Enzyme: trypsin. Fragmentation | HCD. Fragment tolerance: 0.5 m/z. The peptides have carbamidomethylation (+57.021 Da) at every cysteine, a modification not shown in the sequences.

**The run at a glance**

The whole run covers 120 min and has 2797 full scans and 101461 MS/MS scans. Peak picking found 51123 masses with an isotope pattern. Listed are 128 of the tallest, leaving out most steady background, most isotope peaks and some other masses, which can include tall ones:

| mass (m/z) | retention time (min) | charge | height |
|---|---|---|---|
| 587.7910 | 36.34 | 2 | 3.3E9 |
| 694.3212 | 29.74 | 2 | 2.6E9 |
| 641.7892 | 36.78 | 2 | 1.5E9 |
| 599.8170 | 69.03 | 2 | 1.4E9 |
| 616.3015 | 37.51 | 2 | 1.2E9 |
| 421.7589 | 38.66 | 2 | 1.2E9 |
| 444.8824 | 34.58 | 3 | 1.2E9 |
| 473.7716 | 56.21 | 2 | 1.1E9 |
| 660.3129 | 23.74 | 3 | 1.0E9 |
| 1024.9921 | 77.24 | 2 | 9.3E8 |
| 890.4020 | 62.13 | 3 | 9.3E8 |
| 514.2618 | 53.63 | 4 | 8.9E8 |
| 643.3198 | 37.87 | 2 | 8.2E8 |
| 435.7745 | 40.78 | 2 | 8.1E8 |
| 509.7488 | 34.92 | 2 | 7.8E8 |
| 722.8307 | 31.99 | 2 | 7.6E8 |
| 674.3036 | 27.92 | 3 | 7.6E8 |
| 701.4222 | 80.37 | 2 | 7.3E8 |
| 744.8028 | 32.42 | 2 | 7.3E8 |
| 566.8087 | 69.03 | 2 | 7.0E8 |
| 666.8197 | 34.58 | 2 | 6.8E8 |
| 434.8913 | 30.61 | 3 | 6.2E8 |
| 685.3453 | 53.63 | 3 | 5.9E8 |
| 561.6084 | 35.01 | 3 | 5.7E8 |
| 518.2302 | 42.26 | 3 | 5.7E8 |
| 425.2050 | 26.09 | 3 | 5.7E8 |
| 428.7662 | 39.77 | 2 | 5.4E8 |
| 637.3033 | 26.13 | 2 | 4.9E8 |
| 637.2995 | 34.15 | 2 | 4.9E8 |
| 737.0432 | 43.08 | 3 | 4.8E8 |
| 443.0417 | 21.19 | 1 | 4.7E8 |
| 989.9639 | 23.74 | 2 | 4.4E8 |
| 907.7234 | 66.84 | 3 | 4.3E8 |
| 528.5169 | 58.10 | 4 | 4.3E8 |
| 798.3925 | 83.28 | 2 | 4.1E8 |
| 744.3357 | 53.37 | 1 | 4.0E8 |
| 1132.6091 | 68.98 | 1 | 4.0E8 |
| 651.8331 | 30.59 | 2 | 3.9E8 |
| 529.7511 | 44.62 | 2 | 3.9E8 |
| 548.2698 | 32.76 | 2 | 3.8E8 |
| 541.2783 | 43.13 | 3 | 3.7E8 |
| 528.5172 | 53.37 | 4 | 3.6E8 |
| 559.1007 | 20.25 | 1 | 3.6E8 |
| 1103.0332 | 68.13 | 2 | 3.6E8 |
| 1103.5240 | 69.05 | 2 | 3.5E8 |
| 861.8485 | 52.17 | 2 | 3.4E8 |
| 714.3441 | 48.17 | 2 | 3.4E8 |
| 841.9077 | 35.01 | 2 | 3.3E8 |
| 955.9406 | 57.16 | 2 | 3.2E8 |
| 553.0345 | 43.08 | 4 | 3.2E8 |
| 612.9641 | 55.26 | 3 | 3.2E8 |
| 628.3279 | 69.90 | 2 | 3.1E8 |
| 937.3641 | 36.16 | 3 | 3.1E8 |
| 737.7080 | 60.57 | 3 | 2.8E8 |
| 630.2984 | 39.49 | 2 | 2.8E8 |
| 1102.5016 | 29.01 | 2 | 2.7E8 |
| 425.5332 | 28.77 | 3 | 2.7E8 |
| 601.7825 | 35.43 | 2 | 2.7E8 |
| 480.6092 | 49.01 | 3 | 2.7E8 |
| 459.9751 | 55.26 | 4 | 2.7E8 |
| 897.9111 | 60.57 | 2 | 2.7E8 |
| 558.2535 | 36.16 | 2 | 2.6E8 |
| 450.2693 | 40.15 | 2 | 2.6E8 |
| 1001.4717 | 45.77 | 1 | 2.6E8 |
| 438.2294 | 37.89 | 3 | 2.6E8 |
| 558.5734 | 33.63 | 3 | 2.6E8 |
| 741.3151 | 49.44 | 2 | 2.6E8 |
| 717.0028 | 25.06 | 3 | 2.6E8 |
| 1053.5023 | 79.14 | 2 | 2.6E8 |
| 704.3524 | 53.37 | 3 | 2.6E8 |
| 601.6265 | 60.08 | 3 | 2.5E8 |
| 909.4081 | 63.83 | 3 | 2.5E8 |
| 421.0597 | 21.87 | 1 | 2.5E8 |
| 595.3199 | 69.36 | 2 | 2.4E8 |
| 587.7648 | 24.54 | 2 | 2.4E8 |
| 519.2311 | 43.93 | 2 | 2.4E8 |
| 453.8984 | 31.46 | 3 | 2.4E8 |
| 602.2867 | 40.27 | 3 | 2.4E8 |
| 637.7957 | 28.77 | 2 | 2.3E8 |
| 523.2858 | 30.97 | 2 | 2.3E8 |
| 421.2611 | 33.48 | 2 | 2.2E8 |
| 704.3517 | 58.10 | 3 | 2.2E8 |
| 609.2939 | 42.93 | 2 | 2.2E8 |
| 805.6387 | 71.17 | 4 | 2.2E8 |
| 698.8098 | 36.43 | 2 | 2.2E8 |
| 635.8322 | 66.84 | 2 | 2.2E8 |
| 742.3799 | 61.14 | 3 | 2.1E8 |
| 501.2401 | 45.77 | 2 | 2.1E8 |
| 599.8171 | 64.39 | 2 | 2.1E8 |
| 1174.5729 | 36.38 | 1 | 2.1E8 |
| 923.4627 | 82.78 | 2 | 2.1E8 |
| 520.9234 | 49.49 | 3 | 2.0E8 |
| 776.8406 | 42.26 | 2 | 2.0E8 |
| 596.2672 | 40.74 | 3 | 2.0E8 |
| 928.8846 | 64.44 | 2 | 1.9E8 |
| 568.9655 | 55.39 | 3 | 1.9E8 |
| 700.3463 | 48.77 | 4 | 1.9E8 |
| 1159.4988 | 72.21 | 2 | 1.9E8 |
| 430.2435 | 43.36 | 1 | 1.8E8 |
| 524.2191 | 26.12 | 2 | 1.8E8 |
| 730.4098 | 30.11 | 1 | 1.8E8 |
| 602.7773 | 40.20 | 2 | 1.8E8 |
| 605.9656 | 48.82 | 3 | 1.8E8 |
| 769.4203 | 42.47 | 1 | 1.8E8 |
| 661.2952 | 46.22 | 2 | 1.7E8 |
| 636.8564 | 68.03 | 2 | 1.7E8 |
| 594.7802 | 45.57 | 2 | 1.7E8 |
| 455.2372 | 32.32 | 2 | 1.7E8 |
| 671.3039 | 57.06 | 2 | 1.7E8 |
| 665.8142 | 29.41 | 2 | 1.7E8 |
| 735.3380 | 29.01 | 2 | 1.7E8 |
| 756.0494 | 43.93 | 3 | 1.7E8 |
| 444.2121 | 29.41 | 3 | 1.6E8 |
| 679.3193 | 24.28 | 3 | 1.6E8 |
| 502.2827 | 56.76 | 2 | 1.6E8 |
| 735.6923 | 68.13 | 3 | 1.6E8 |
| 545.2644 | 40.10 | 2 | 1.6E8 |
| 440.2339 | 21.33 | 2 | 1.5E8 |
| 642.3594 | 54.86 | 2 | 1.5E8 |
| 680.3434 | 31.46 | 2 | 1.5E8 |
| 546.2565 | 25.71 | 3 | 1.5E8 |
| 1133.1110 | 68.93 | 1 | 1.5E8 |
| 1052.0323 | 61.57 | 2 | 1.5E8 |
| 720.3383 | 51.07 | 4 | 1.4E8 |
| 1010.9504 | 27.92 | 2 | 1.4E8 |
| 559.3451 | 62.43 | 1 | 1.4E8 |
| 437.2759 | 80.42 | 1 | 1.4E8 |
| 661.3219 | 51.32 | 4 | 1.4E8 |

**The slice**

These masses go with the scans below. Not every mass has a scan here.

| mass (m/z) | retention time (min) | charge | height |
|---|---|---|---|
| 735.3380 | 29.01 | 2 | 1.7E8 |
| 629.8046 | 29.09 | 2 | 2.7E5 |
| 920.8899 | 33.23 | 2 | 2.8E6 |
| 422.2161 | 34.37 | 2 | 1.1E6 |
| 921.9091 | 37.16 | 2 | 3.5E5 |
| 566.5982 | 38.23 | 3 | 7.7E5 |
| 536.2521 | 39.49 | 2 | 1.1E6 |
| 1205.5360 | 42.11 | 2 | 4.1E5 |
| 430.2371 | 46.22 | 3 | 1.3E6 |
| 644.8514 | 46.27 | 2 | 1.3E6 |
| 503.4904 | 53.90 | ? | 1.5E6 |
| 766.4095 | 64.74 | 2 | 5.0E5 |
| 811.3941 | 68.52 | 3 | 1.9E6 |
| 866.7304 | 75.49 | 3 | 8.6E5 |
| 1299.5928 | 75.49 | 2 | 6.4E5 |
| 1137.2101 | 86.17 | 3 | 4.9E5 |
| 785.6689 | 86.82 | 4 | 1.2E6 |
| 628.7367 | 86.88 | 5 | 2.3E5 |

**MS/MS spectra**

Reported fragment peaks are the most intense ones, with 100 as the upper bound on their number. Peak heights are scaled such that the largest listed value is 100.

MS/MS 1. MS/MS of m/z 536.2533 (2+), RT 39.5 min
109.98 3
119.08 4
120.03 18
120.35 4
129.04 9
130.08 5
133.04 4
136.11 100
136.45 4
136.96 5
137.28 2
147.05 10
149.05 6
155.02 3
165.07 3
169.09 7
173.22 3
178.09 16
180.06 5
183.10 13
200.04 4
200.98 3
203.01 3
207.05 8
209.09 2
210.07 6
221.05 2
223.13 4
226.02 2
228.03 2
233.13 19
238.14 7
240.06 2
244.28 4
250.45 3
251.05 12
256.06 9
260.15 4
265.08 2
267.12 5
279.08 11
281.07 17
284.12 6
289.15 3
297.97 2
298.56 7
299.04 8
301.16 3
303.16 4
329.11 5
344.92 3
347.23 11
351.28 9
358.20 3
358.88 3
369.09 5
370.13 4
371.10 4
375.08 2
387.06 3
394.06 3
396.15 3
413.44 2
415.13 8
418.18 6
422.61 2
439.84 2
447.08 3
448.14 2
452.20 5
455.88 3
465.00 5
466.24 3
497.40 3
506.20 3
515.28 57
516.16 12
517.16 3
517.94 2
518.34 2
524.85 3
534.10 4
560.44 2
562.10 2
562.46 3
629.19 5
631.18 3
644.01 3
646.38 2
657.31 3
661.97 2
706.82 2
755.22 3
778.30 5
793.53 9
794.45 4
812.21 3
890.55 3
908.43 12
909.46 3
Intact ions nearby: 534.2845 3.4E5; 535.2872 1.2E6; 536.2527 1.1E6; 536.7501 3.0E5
Candidates:
1. YDYDPASLK, firm
What each peak is:
ion	m/z
y1-H2O	129.04
y1	147.05
a2	251.05
y2	260.15
b2	279.08
y3	347.23
y4	418.18
y5	515.28
y5 M+1	516.16
y7	793.53
y7 M+1	794.45
b7	812.21
y8	908.43
y8 M+1	909.46

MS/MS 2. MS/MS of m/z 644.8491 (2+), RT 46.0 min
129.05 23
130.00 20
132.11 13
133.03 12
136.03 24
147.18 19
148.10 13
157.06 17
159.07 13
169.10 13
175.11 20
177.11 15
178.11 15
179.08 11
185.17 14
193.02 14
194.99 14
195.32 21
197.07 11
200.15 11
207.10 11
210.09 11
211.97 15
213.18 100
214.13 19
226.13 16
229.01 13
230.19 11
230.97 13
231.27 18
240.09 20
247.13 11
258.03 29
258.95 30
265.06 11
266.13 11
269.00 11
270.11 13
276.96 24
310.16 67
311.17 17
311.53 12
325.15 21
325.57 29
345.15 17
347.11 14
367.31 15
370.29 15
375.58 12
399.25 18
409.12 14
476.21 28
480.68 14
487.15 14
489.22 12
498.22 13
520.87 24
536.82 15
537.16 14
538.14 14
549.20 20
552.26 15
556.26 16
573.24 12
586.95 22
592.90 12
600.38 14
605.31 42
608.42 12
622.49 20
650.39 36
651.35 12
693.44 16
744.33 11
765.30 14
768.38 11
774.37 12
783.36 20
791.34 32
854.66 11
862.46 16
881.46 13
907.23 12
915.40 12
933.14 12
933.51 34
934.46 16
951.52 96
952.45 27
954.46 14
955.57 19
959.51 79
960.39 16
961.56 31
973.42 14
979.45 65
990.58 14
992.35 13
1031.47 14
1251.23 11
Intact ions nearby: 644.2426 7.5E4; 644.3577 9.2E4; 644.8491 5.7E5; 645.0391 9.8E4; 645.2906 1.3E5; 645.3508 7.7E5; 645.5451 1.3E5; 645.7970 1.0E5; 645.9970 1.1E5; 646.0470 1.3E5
Candidates:
1. EEAPSLRPVPPP, firm
What each peak is:
ion	m/z
y2	213.18
a2	230.97
b2	258.95
y3	310.16
b4-H2O or y4	409.12
b7-H2O	765.30
b7	783.36
y8	862.46
y9	959.51
y9 M+1	960.39
b9-H2O	961.56
b9	979.45

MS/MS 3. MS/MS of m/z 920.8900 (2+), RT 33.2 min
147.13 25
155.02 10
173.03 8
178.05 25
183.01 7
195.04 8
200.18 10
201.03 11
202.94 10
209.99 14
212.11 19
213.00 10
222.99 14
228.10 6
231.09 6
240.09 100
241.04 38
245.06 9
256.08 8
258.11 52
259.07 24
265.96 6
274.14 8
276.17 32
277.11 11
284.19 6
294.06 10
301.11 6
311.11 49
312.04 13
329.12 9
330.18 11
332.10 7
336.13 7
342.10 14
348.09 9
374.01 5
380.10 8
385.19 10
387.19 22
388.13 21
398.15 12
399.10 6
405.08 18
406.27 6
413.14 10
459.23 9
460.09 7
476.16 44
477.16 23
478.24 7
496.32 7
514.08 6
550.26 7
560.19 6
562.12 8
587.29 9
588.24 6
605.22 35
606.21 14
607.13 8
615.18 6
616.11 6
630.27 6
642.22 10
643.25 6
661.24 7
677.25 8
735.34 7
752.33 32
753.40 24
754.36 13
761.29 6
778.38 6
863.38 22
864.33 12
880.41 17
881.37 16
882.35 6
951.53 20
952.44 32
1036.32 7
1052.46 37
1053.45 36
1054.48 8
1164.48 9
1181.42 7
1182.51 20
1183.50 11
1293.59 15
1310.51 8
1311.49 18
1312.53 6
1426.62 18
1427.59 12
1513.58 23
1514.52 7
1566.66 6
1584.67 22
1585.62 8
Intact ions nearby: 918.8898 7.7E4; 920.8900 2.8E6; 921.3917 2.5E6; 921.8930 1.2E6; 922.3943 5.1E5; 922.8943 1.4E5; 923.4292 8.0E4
Candidates:
1. EQASDEETAQFEAEEK, firm
What each peak is:
ion	m/z
y1	147.13
b2-H2O	240.09
b2	258.11
y2	276.17
a3	301.11
b3-H2O	311.11
b3	329.12
y3-H2O	387.19
b4-H2O	398.15
y3	405.08
y3 M+1	406.27
y4-NH3	459.23
y4	476.16
b5-NH3	514.08
y5-H2O	587.29
y5	605.22
y5 M+1	606.21
b6-H2O	642.22
y6-NH3	735.34
y6	752.33
a7	761.29
y7-NH3	863.38
y7-NH3 M+1	864.33
y7	880.41
y8	951.53
y9	1052.46
y10-NH3	1164.48
y10	1181.42
y11	1310.51
y14-NH3	1566.66

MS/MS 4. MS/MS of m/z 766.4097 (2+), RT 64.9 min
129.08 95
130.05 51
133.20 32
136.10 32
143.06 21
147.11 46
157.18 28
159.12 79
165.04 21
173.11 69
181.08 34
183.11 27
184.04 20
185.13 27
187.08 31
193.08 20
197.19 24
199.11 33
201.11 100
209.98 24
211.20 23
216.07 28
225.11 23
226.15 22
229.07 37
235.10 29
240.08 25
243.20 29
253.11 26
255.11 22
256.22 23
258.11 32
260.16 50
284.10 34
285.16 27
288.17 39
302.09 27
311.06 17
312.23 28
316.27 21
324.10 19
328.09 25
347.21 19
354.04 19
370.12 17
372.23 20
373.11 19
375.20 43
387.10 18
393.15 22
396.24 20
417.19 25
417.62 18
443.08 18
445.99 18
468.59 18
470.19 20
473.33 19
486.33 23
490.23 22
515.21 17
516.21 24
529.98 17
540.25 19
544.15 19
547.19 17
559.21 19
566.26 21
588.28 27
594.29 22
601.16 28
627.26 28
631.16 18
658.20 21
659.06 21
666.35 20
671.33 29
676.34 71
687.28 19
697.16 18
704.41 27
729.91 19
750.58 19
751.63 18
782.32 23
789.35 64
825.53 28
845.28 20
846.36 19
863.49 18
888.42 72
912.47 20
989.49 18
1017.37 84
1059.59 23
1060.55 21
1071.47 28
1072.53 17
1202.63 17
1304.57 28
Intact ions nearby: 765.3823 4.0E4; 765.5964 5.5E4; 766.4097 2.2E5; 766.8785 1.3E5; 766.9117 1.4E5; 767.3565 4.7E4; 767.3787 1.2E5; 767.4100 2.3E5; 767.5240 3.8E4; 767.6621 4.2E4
Candidates:
1. SISNAFSHIDISLK, firm
What each peak is:
ion	m/z
y1-H2O	129.08
y1	147.11
a2	173.11
b2-H2O	183.11
b2	201.11
y2-NH3	243.20
y2 or a3	260.16
b3	288.17
y3	347.21
b5	473.33
y12^2	666.35
y7	825.53
y8	912.47
y9	1059.59

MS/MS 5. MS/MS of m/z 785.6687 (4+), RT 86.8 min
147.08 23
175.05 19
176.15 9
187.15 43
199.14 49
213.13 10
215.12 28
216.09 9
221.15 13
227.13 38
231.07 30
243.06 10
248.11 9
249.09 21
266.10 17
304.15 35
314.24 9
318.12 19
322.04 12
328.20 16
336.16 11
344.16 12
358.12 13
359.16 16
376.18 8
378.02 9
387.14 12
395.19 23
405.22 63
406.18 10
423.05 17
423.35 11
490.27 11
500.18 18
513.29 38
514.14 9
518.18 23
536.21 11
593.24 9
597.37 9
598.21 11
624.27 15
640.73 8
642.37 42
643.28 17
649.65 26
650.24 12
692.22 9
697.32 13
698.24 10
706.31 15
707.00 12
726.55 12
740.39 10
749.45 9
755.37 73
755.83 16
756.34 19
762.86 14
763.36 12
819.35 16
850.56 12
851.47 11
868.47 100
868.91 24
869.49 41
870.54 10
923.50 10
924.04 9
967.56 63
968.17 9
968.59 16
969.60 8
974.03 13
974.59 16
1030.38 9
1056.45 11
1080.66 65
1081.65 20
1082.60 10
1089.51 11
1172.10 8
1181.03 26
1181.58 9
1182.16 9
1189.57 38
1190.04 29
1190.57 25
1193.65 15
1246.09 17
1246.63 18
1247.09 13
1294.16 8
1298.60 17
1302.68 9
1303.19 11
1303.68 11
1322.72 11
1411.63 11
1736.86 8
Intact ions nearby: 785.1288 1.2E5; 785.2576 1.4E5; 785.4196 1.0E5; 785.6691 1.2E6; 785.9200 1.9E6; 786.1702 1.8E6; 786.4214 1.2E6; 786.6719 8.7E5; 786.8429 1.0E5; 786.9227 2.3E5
Candidates:
1. SSFTILLSNTETHEEKEILVLLEHQTK, firm
What each peak is:
ion	m/z
y1 or a2	147.08
b2	175.05
y2	248.11
b3-H2O	304.15
y3	376.18
a4	395.19
b4-H2O	405.22
b4-H2O M+1	406.18
y4	513.29
y4 M+1	514.14
b5	536.21
y10^2 or b11^2	597.37
y5	642.37
y5 M+1	643.28
y6	755.37
y7	868.47
y15^2	923.50
y8	967.56
b17^2 or y16^2	974.03
y9	1080.66
y9 M+1	1081.65
y20^2	1189.57
b11 or y10	1193.65
y21^2	1246.63
y22^2	1303.19
y11	1322.72

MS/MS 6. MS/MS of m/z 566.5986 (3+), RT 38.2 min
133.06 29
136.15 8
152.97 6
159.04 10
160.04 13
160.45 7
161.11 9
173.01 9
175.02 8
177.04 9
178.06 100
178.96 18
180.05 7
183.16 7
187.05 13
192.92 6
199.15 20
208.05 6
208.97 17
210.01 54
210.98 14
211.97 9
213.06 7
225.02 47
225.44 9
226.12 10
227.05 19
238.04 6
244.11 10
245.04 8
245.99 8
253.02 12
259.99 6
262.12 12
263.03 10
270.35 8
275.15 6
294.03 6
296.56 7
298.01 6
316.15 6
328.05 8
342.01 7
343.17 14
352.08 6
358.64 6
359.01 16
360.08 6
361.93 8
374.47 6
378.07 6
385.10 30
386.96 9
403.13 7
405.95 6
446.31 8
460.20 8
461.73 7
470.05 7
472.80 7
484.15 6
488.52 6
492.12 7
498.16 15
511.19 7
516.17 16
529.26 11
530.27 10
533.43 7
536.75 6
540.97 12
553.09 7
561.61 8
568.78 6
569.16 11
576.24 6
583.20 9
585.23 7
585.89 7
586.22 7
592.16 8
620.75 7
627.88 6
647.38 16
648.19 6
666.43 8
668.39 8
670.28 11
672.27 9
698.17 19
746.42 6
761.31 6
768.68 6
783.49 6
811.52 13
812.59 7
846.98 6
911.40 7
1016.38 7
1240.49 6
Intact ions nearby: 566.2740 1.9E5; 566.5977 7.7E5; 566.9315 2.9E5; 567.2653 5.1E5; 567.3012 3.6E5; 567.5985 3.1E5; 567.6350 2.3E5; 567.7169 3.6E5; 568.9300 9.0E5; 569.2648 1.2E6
Candidates:
1. SHCIAEIDKDAVPEN, firm
What each peak is:
ion	m/z
y1	133.06
b2	225.02
y2-H2O	244.11
y2	262.12
y3	359.01
b3	385.10
y7^2	386.96
b4	498.16
y5-H2O	511.19
y5	529.26
b5	569.16
b10^2	585.23
b11^2	620.75
b12^2 or a6	670.28
b6	698.17
b11	1240.49

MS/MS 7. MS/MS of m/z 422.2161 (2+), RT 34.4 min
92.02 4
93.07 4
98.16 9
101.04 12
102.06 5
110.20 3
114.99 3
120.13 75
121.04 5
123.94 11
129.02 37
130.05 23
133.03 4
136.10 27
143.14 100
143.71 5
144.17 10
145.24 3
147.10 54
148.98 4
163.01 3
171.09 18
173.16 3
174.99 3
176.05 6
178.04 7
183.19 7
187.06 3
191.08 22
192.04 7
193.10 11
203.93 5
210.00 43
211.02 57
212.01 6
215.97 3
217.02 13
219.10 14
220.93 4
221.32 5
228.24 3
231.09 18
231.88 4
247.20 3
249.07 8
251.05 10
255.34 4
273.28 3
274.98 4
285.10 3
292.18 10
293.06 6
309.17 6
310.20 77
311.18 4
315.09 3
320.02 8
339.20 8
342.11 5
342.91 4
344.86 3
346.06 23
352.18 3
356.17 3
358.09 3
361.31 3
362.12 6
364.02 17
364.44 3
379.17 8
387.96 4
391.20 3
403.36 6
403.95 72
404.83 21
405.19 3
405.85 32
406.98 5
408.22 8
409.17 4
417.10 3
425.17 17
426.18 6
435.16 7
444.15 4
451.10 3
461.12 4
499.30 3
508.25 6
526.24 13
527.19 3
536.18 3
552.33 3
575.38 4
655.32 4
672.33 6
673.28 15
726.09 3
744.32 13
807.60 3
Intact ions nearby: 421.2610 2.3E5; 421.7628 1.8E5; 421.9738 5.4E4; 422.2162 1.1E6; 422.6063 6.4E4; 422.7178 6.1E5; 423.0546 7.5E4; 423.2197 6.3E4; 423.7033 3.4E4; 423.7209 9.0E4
Candidates:
1. VAFTDYK, firm
What each peak is:
ion	m/z
imm. F	120.13
y1-H2O	129.02
imm. Y	136.10
a2	143.14
y1	147.10
b2	171.09
y2-H2O	292.18
y2	310.20
y3-NH3	408.22
y3	425.17
y3 M+1	426.18
y4-H2O	508.25
y4	526.24
y4 M+1	527.19
y5-H2O	655.32
y5	673.28
y6	744.32

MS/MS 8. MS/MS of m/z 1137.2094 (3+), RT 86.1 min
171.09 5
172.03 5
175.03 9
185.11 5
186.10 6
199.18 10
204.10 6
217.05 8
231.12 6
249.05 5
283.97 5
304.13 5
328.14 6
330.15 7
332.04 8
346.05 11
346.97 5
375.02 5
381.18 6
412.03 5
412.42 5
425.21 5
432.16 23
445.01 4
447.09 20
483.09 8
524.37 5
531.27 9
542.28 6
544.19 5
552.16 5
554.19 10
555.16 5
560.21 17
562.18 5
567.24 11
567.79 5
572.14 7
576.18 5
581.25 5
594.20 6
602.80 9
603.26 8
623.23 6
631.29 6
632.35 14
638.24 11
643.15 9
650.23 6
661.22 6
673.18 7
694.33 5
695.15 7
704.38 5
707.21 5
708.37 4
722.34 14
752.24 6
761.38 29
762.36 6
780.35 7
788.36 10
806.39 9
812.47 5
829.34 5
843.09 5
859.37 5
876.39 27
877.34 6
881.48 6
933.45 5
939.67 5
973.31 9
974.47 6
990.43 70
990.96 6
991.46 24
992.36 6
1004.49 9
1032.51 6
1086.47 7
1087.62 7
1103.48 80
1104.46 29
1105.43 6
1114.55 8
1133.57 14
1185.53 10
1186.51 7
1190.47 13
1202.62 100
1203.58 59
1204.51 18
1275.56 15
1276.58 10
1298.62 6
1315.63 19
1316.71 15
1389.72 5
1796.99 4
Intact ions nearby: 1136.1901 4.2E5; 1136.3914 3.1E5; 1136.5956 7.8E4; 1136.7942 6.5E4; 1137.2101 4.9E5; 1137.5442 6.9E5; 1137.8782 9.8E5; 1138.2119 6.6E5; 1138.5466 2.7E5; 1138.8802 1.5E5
Candidates:
1. VVFTDCPGQEAALLTDDDFIVLNDETVQER, firm
What each peak is:
ion	m/z
a2	171.09
y1	175.03
b2	199.18
y2	304.13
b3-H2O	328.14
b3	346.05
y6^2	381.18
y3	432.16
y4	531.27
b5-H2O	544.19
b5	562.18
b10^2	567.24
b11^2	602.80
y5	632.35
b12^2	638.24
a6	694.33
b6-H2O	704.38
b6	722.34
y6	761.38
y6 M+1	762.36
y7 or b8	876.39
y8-NH3	973.31
y8	990.43
b9	1004.49
y9-NH3	1086.47
y9	1103.48
b10	1133.57
y10-NH3	1185.53
y10	1202.62
b12	1275.56
b12 M+1	1276.58
y11-NH3	1298.62
y11	1315.63
y11 M+1	1316.71
b25^2	1389.72

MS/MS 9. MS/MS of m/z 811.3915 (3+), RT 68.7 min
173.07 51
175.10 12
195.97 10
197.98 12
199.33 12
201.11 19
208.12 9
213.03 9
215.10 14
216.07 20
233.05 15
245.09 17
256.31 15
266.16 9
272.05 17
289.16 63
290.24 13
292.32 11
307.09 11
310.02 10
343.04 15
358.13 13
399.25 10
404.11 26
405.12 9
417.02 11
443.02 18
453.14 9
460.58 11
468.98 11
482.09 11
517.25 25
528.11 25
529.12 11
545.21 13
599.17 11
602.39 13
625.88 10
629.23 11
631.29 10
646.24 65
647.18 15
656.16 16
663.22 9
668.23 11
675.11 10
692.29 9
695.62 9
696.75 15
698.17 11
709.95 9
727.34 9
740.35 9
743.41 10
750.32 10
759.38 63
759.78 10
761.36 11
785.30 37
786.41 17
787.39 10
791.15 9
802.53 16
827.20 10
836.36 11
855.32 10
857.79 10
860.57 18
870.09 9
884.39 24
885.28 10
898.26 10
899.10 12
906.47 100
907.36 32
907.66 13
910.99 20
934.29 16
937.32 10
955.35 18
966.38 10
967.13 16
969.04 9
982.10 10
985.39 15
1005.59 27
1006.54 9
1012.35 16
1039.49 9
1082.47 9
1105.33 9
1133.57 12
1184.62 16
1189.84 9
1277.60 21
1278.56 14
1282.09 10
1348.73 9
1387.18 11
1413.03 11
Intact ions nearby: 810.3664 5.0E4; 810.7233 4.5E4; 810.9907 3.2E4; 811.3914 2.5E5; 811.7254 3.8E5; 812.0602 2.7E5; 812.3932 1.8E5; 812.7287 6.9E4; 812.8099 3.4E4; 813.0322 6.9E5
Candidates:
1. SLPGDEEQEVAGSQVFLEIDNR, firm
What each peak is:
ion	m/z
a2	173.07
y1	175.10
b2	201.11
y2	289.16
y3	404.11
y3 M+1	405.12
y4	517.25
b6	599.17
y5-NH3	629.23
y5	646.24
y5 M+1	647.18
y12^2	675.11
y6	759.38
y7	906.47
y7 M+1	907.36
y17^2	982.10
b9	985.39
y8	1005.59
y8 M+1	1006.54
y18^2	1039.49
y9	1133.57
y11	1277.60
y11 M+1	1278.56
y12	1348.73

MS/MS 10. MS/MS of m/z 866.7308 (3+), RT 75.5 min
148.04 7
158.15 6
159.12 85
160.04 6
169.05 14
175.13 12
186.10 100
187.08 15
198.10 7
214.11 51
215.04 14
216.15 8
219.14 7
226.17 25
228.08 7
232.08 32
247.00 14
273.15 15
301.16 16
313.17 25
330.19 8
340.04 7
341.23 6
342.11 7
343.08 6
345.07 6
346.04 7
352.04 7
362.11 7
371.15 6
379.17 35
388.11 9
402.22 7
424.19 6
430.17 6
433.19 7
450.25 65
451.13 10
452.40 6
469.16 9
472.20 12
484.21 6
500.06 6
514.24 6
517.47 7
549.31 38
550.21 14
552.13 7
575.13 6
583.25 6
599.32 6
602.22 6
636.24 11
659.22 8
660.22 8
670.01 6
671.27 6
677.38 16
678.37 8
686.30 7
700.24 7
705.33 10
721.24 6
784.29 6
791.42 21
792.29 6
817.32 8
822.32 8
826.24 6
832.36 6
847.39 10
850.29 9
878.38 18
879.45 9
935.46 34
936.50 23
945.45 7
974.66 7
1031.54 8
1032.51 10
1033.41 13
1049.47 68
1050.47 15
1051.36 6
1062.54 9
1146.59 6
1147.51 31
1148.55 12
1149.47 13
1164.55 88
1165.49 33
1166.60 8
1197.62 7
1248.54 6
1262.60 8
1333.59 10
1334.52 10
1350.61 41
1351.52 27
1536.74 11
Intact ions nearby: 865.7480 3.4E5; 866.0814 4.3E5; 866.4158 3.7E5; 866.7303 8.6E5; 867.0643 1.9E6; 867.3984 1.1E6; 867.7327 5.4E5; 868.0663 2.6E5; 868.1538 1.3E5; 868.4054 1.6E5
Candidates:
1. NVVDGQSFTNWWDNGSNQVAFGR, firm
What each peak is:
ion	m/z
y1-NH3	158.15
imm. W	159.12
y1	175.13
a2	186.10
b2	214.11
y2	232.08
b3	313.17
y3	379.17
y4-NH3	433.19
y4	450.25
y4 M+1	451.13
y5	549.31
y5 M+1	550.21
y6	677.38
y6 M+1	678.37
b7	700.24
y7	791.42
y7 M+1	792.29
b14^2	832.36
b8	847.39
y8	878.38
y8 M+1	879.45
y9	935.46
y9 M+1	936.50
y10-H2O	1031.54
y10-NH3	1032.51
y10	1049.47
y10 M+1	1050.47
b10	1062.54
y11-NH3	1147.51
y11-NH3 M+1	1148.55
y11	1164.55
y11 M+1	1165.49
b11	1248.54
y12-NH3	1333.59
y12-NH3 M+1	1334.52
y12	1350.61
y12 M+1	1351.52
y13	1536.74

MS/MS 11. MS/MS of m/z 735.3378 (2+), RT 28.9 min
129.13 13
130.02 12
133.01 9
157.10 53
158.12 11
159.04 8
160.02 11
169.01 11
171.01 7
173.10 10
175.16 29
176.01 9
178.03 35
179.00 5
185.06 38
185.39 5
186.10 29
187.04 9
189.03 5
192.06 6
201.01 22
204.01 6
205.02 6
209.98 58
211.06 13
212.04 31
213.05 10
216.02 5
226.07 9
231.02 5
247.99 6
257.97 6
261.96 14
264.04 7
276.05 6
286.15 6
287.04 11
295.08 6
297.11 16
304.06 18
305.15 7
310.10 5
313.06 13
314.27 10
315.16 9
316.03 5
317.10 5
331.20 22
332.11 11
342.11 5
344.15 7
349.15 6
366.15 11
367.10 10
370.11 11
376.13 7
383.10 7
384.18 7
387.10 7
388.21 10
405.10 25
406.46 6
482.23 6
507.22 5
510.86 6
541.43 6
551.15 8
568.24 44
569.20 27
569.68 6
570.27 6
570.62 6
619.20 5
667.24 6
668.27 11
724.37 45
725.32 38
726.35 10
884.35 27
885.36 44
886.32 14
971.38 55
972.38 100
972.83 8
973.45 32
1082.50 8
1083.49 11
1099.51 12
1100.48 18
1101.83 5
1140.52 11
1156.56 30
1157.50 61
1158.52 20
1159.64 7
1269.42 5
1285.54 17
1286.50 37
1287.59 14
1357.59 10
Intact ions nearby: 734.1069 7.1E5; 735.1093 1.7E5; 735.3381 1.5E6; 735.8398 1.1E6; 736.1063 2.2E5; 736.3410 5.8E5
Candidates:
1. LAEGQSCGVYTER, firm
What each peak is:
ion	m/z
a2 or y1-H2O	157.10
y1	175.16
b2	185.06
y2-NH3	287.04
b3-NH3	297.11
y2	304.06
y3-H2O	387.10
y3-NH3	388.21
y3	405.10
b5-NH3	482.23
y4-NH3	551.15
y4	568.24
y5	667.24
y6	724.37
y7	884.35
b9-NH3	885.36
b9-NH3 M+1	886.32
y8	971.38
y9-NH3	1082.50
y9	1099.51
y10	1156.56
y11	1285.54

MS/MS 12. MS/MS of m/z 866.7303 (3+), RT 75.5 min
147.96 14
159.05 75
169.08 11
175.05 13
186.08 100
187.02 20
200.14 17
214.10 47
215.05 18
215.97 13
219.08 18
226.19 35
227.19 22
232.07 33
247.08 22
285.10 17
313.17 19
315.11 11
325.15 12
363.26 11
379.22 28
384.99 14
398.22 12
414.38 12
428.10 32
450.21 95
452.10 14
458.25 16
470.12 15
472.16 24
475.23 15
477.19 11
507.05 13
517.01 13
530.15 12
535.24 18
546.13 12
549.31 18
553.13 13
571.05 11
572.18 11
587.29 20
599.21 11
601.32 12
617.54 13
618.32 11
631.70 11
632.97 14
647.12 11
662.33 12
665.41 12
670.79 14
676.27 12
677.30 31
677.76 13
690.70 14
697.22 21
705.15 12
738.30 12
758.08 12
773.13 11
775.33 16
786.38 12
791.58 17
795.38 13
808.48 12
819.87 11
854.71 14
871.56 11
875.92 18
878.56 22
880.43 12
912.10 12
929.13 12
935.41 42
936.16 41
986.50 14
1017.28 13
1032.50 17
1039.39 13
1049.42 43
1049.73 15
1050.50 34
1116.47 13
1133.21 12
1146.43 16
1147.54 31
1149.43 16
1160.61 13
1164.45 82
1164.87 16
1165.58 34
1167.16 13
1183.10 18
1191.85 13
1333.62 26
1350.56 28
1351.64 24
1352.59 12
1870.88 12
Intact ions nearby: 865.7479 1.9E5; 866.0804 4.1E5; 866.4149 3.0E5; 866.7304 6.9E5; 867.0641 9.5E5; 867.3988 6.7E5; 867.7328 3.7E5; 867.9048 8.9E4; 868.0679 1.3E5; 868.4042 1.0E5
The same precursor as scan 10 and at about the same time. Shared peaks include scan 10's y3, y4, y5, y6, y9, y10, y11 and y12.
Candidates:
1. NVVDGQSFTNWWDNGSNQVAFGR, firm
What each peak is:
ion	m/z
imm. W	159.05
y1	175.05
a2	186.08
b2	214.10
y2	232.07
a3	285.10
b3	313.17
y3	379.22
b4	428.10
y4	450.21
y5	549.31
y12^2	676.27
y6	677.30
b13^2	775.33
y9	935.41
y10	1049.42
y11-H2O	1146.43
y11	1164.45
y12	1350.56
y12 M+1	1351.64

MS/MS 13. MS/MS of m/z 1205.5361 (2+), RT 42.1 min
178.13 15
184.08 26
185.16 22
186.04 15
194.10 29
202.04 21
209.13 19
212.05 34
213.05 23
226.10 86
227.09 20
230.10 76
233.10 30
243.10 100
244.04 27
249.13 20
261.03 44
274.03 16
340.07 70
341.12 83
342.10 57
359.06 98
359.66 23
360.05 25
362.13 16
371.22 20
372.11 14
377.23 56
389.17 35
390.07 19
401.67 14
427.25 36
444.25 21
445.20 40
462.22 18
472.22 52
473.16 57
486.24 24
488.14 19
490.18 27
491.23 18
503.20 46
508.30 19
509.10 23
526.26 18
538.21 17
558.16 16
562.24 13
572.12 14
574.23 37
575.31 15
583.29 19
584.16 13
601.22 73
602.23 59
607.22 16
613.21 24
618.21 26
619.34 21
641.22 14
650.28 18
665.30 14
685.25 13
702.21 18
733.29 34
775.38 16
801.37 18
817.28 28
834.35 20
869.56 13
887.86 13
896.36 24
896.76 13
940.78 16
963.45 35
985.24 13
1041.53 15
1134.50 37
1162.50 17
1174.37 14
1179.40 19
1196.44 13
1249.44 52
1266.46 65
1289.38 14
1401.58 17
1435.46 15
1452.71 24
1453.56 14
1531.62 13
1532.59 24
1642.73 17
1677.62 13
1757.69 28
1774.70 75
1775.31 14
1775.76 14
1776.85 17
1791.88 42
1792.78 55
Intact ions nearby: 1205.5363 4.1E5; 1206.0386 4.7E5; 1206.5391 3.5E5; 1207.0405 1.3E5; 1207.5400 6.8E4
Candidates:
1. QTFLEPQNSVSSEETDDNKQN, firm
What each peak is:
ion	m/z
a2	202.04
b2-H2O	212.05
b2	230.10
y2-H2O	243.10
y2	261.03
b3-H2O	359.06
y3-H2O	371.22
b3	377.23
y3	389.17
a4	462.22
b4-H2O	472.22
b4-NH3	473.16
y4-NH3	486.24
b4	490.18
y4	503.20
b5-H2O or y5-NH3	601.22
y5	618.21
y6	733.29
y7-NH3	817.28
y7	834.35
y16^2	896.36
y8	963.45
y10-NH3	1162.50
y10	1179.40
precursor-H2O^2	1196.44
y11	1266.46
y13	1452.71
y13 M+1	1453.56
b15 or y15-NH3	1677.62
b16-H2O or y16-NH3	1774.70
y16	1791.88
b16	1792.78

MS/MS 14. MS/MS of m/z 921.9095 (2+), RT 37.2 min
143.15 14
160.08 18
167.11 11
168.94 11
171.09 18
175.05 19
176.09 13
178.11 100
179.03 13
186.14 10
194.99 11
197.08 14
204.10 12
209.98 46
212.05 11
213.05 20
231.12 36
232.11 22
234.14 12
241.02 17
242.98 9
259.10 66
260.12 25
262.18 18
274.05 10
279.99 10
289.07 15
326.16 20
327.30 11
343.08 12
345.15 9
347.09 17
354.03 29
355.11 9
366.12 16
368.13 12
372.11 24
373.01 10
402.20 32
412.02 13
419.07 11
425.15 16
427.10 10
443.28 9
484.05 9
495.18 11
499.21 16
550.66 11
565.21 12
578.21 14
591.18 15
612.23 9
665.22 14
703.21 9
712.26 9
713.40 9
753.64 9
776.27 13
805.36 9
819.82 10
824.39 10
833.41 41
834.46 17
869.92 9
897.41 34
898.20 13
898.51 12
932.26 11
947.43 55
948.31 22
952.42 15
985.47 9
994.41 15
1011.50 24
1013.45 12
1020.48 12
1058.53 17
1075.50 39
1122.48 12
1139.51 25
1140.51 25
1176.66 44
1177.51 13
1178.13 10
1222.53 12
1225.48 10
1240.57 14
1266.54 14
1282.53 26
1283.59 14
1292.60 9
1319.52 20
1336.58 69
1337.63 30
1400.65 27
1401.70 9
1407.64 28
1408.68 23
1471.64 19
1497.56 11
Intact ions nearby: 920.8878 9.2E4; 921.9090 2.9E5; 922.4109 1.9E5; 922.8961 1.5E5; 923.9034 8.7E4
Candidates:
1. EEIACTQNGQM[+15.9949]YLNR, firm
What each peak is:
ion	m/z
y1	175.05
a2	231.12
b2-H2O	241.02
b2	259.10
y2	289.07
b3	372.11
y3	402.20
b4-H2O	425.15
b4	443.28
y4	565.21
y5	712.26
y7	897.41
b9-H2O	985.47
y8-NH3	994.41
y8	1011.50
y9-NH3	1122.48
y9	1139.51
y10-H2O	1222.53
y10	1240.57
y11	1400.65
y11 M+1	1401.70
y12	1471.64

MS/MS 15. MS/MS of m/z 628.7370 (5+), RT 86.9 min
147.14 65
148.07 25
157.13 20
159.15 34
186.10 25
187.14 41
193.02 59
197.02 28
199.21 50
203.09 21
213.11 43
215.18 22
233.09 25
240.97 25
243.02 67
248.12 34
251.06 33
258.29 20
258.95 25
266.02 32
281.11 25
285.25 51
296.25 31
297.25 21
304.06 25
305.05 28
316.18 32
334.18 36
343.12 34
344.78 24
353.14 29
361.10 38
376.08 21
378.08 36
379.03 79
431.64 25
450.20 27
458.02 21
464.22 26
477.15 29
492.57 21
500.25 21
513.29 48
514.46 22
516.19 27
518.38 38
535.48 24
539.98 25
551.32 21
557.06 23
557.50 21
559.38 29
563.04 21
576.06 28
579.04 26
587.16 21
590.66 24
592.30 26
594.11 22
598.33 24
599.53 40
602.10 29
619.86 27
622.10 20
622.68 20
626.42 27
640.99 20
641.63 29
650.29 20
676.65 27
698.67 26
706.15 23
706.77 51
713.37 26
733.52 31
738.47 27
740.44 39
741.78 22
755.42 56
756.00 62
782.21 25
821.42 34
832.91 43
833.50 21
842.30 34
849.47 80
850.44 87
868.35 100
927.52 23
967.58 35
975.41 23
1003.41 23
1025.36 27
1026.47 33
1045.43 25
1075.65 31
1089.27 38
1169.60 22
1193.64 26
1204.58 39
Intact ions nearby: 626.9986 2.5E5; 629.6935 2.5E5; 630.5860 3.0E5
Same neutral mass as scan 5, at another charge and at about the same time. The peaks in common include that scan's y2, y3, y4, y6, y7 and y8.
Candidates:
1. SSFTILLSNTETHEEKEILVLLEHQTK, good
What each peak is:
ion	m/z
y1	147.14
y2	248.12
y3	376.08
y4	513.29
y4 M+1	514.46
y6	755.42
b8	849.47
y7	868.35
y8	967.58
y18^2	1089.27
b11 or y10	1193.64

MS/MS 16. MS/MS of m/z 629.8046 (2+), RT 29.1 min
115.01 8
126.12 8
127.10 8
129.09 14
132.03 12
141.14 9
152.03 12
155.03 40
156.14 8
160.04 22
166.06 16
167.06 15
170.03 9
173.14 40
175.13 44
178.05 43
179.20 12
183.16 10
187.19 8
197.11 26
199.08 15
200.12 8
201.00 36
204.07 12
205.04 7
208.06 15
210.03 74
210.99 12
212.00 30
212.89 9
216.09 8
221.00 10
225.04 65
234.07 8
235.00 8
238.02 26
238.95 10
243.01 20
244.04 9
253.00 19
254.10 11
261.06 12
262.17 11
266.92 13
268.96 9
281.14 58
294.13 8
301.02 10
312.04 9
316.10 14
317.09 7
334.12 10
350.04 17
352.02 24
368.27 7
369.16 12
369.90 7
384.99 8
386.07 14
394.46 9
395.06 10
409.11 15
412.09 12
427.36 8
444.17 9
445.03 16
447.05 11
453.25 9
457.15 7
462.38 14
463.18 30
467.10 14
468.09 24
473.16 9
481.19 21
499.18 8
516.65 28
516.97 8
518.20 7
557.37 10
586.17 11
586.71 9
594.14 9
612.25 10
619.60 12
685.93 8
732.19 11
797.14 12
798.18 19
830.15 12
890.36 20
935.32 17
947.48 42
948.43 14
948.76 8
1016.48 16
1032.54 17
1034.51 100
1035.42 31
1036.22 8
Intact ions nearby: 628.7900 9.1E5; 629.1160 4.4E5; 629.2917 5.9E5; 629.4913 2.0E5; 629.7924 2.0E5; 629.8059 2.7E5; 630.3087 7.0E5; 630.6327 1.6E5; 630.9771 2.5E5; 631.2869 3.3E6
Candidates:
1. SHSGGELESLSR, firm
What each peak is:
ion	m/z
y1	175.13
a2	197.11
b2	225.04
y2	262.17
b3-H2O	294.13
b3	312.04
b4	369.16
y4	462.38
y8	890.36
y9	947.48
y9 M+1	948.43
y10-H2O	1016.48
y10	1034.51
y10 M+1	1035.42

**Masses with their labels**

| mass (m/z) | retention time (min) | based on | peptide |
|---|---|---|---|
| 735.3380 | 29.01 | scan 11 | LAEGQSCGVYTER |
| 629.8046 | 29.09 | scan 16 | SHSGGELESLSR |
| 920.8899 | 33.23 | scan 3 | EQASDEETAQFEAEEK |
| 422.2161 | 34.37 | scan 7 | VAFTDYK |
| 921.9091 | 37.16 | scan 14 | EEIACTQNGQM[+15.9949]YLNR |
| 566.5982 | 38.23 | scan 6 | SHCIAEIDKDAVPEN |
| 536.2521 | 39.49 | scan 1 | YDYDPASLK |
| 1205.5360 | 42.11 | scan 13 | QTFLEPQNSVSSEETDDNKQN |
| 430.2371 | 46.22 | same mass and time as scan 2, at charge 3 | EEAPSLRPVPPP |
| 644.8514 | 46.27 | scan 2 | EEAPSLRPVPPP |
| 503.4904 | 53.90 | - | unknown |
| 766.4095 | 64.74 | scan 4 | SISNAFSHIDISLK |
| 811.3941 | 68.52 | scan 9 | SLPGDEEQEVAGSQVFLEIDNR |
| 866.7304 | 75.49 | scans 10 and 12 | NVVDGQSFTNWWDNGSNQVAFGR |
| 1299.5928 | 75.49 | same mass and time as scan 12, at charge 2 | NVVDGQSFTNWWDNGSNQVAFGR |
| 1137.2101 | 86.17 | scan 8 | VVFTDCPGQEAALLTDDDFIVLNDETVQER |
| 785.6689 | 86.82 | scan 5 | SSFTILLSNTETHEEKEILVLLEHQTK |
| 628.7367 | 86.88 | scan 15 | SSFTILLSNTETHEEKEILVLLEHQTK |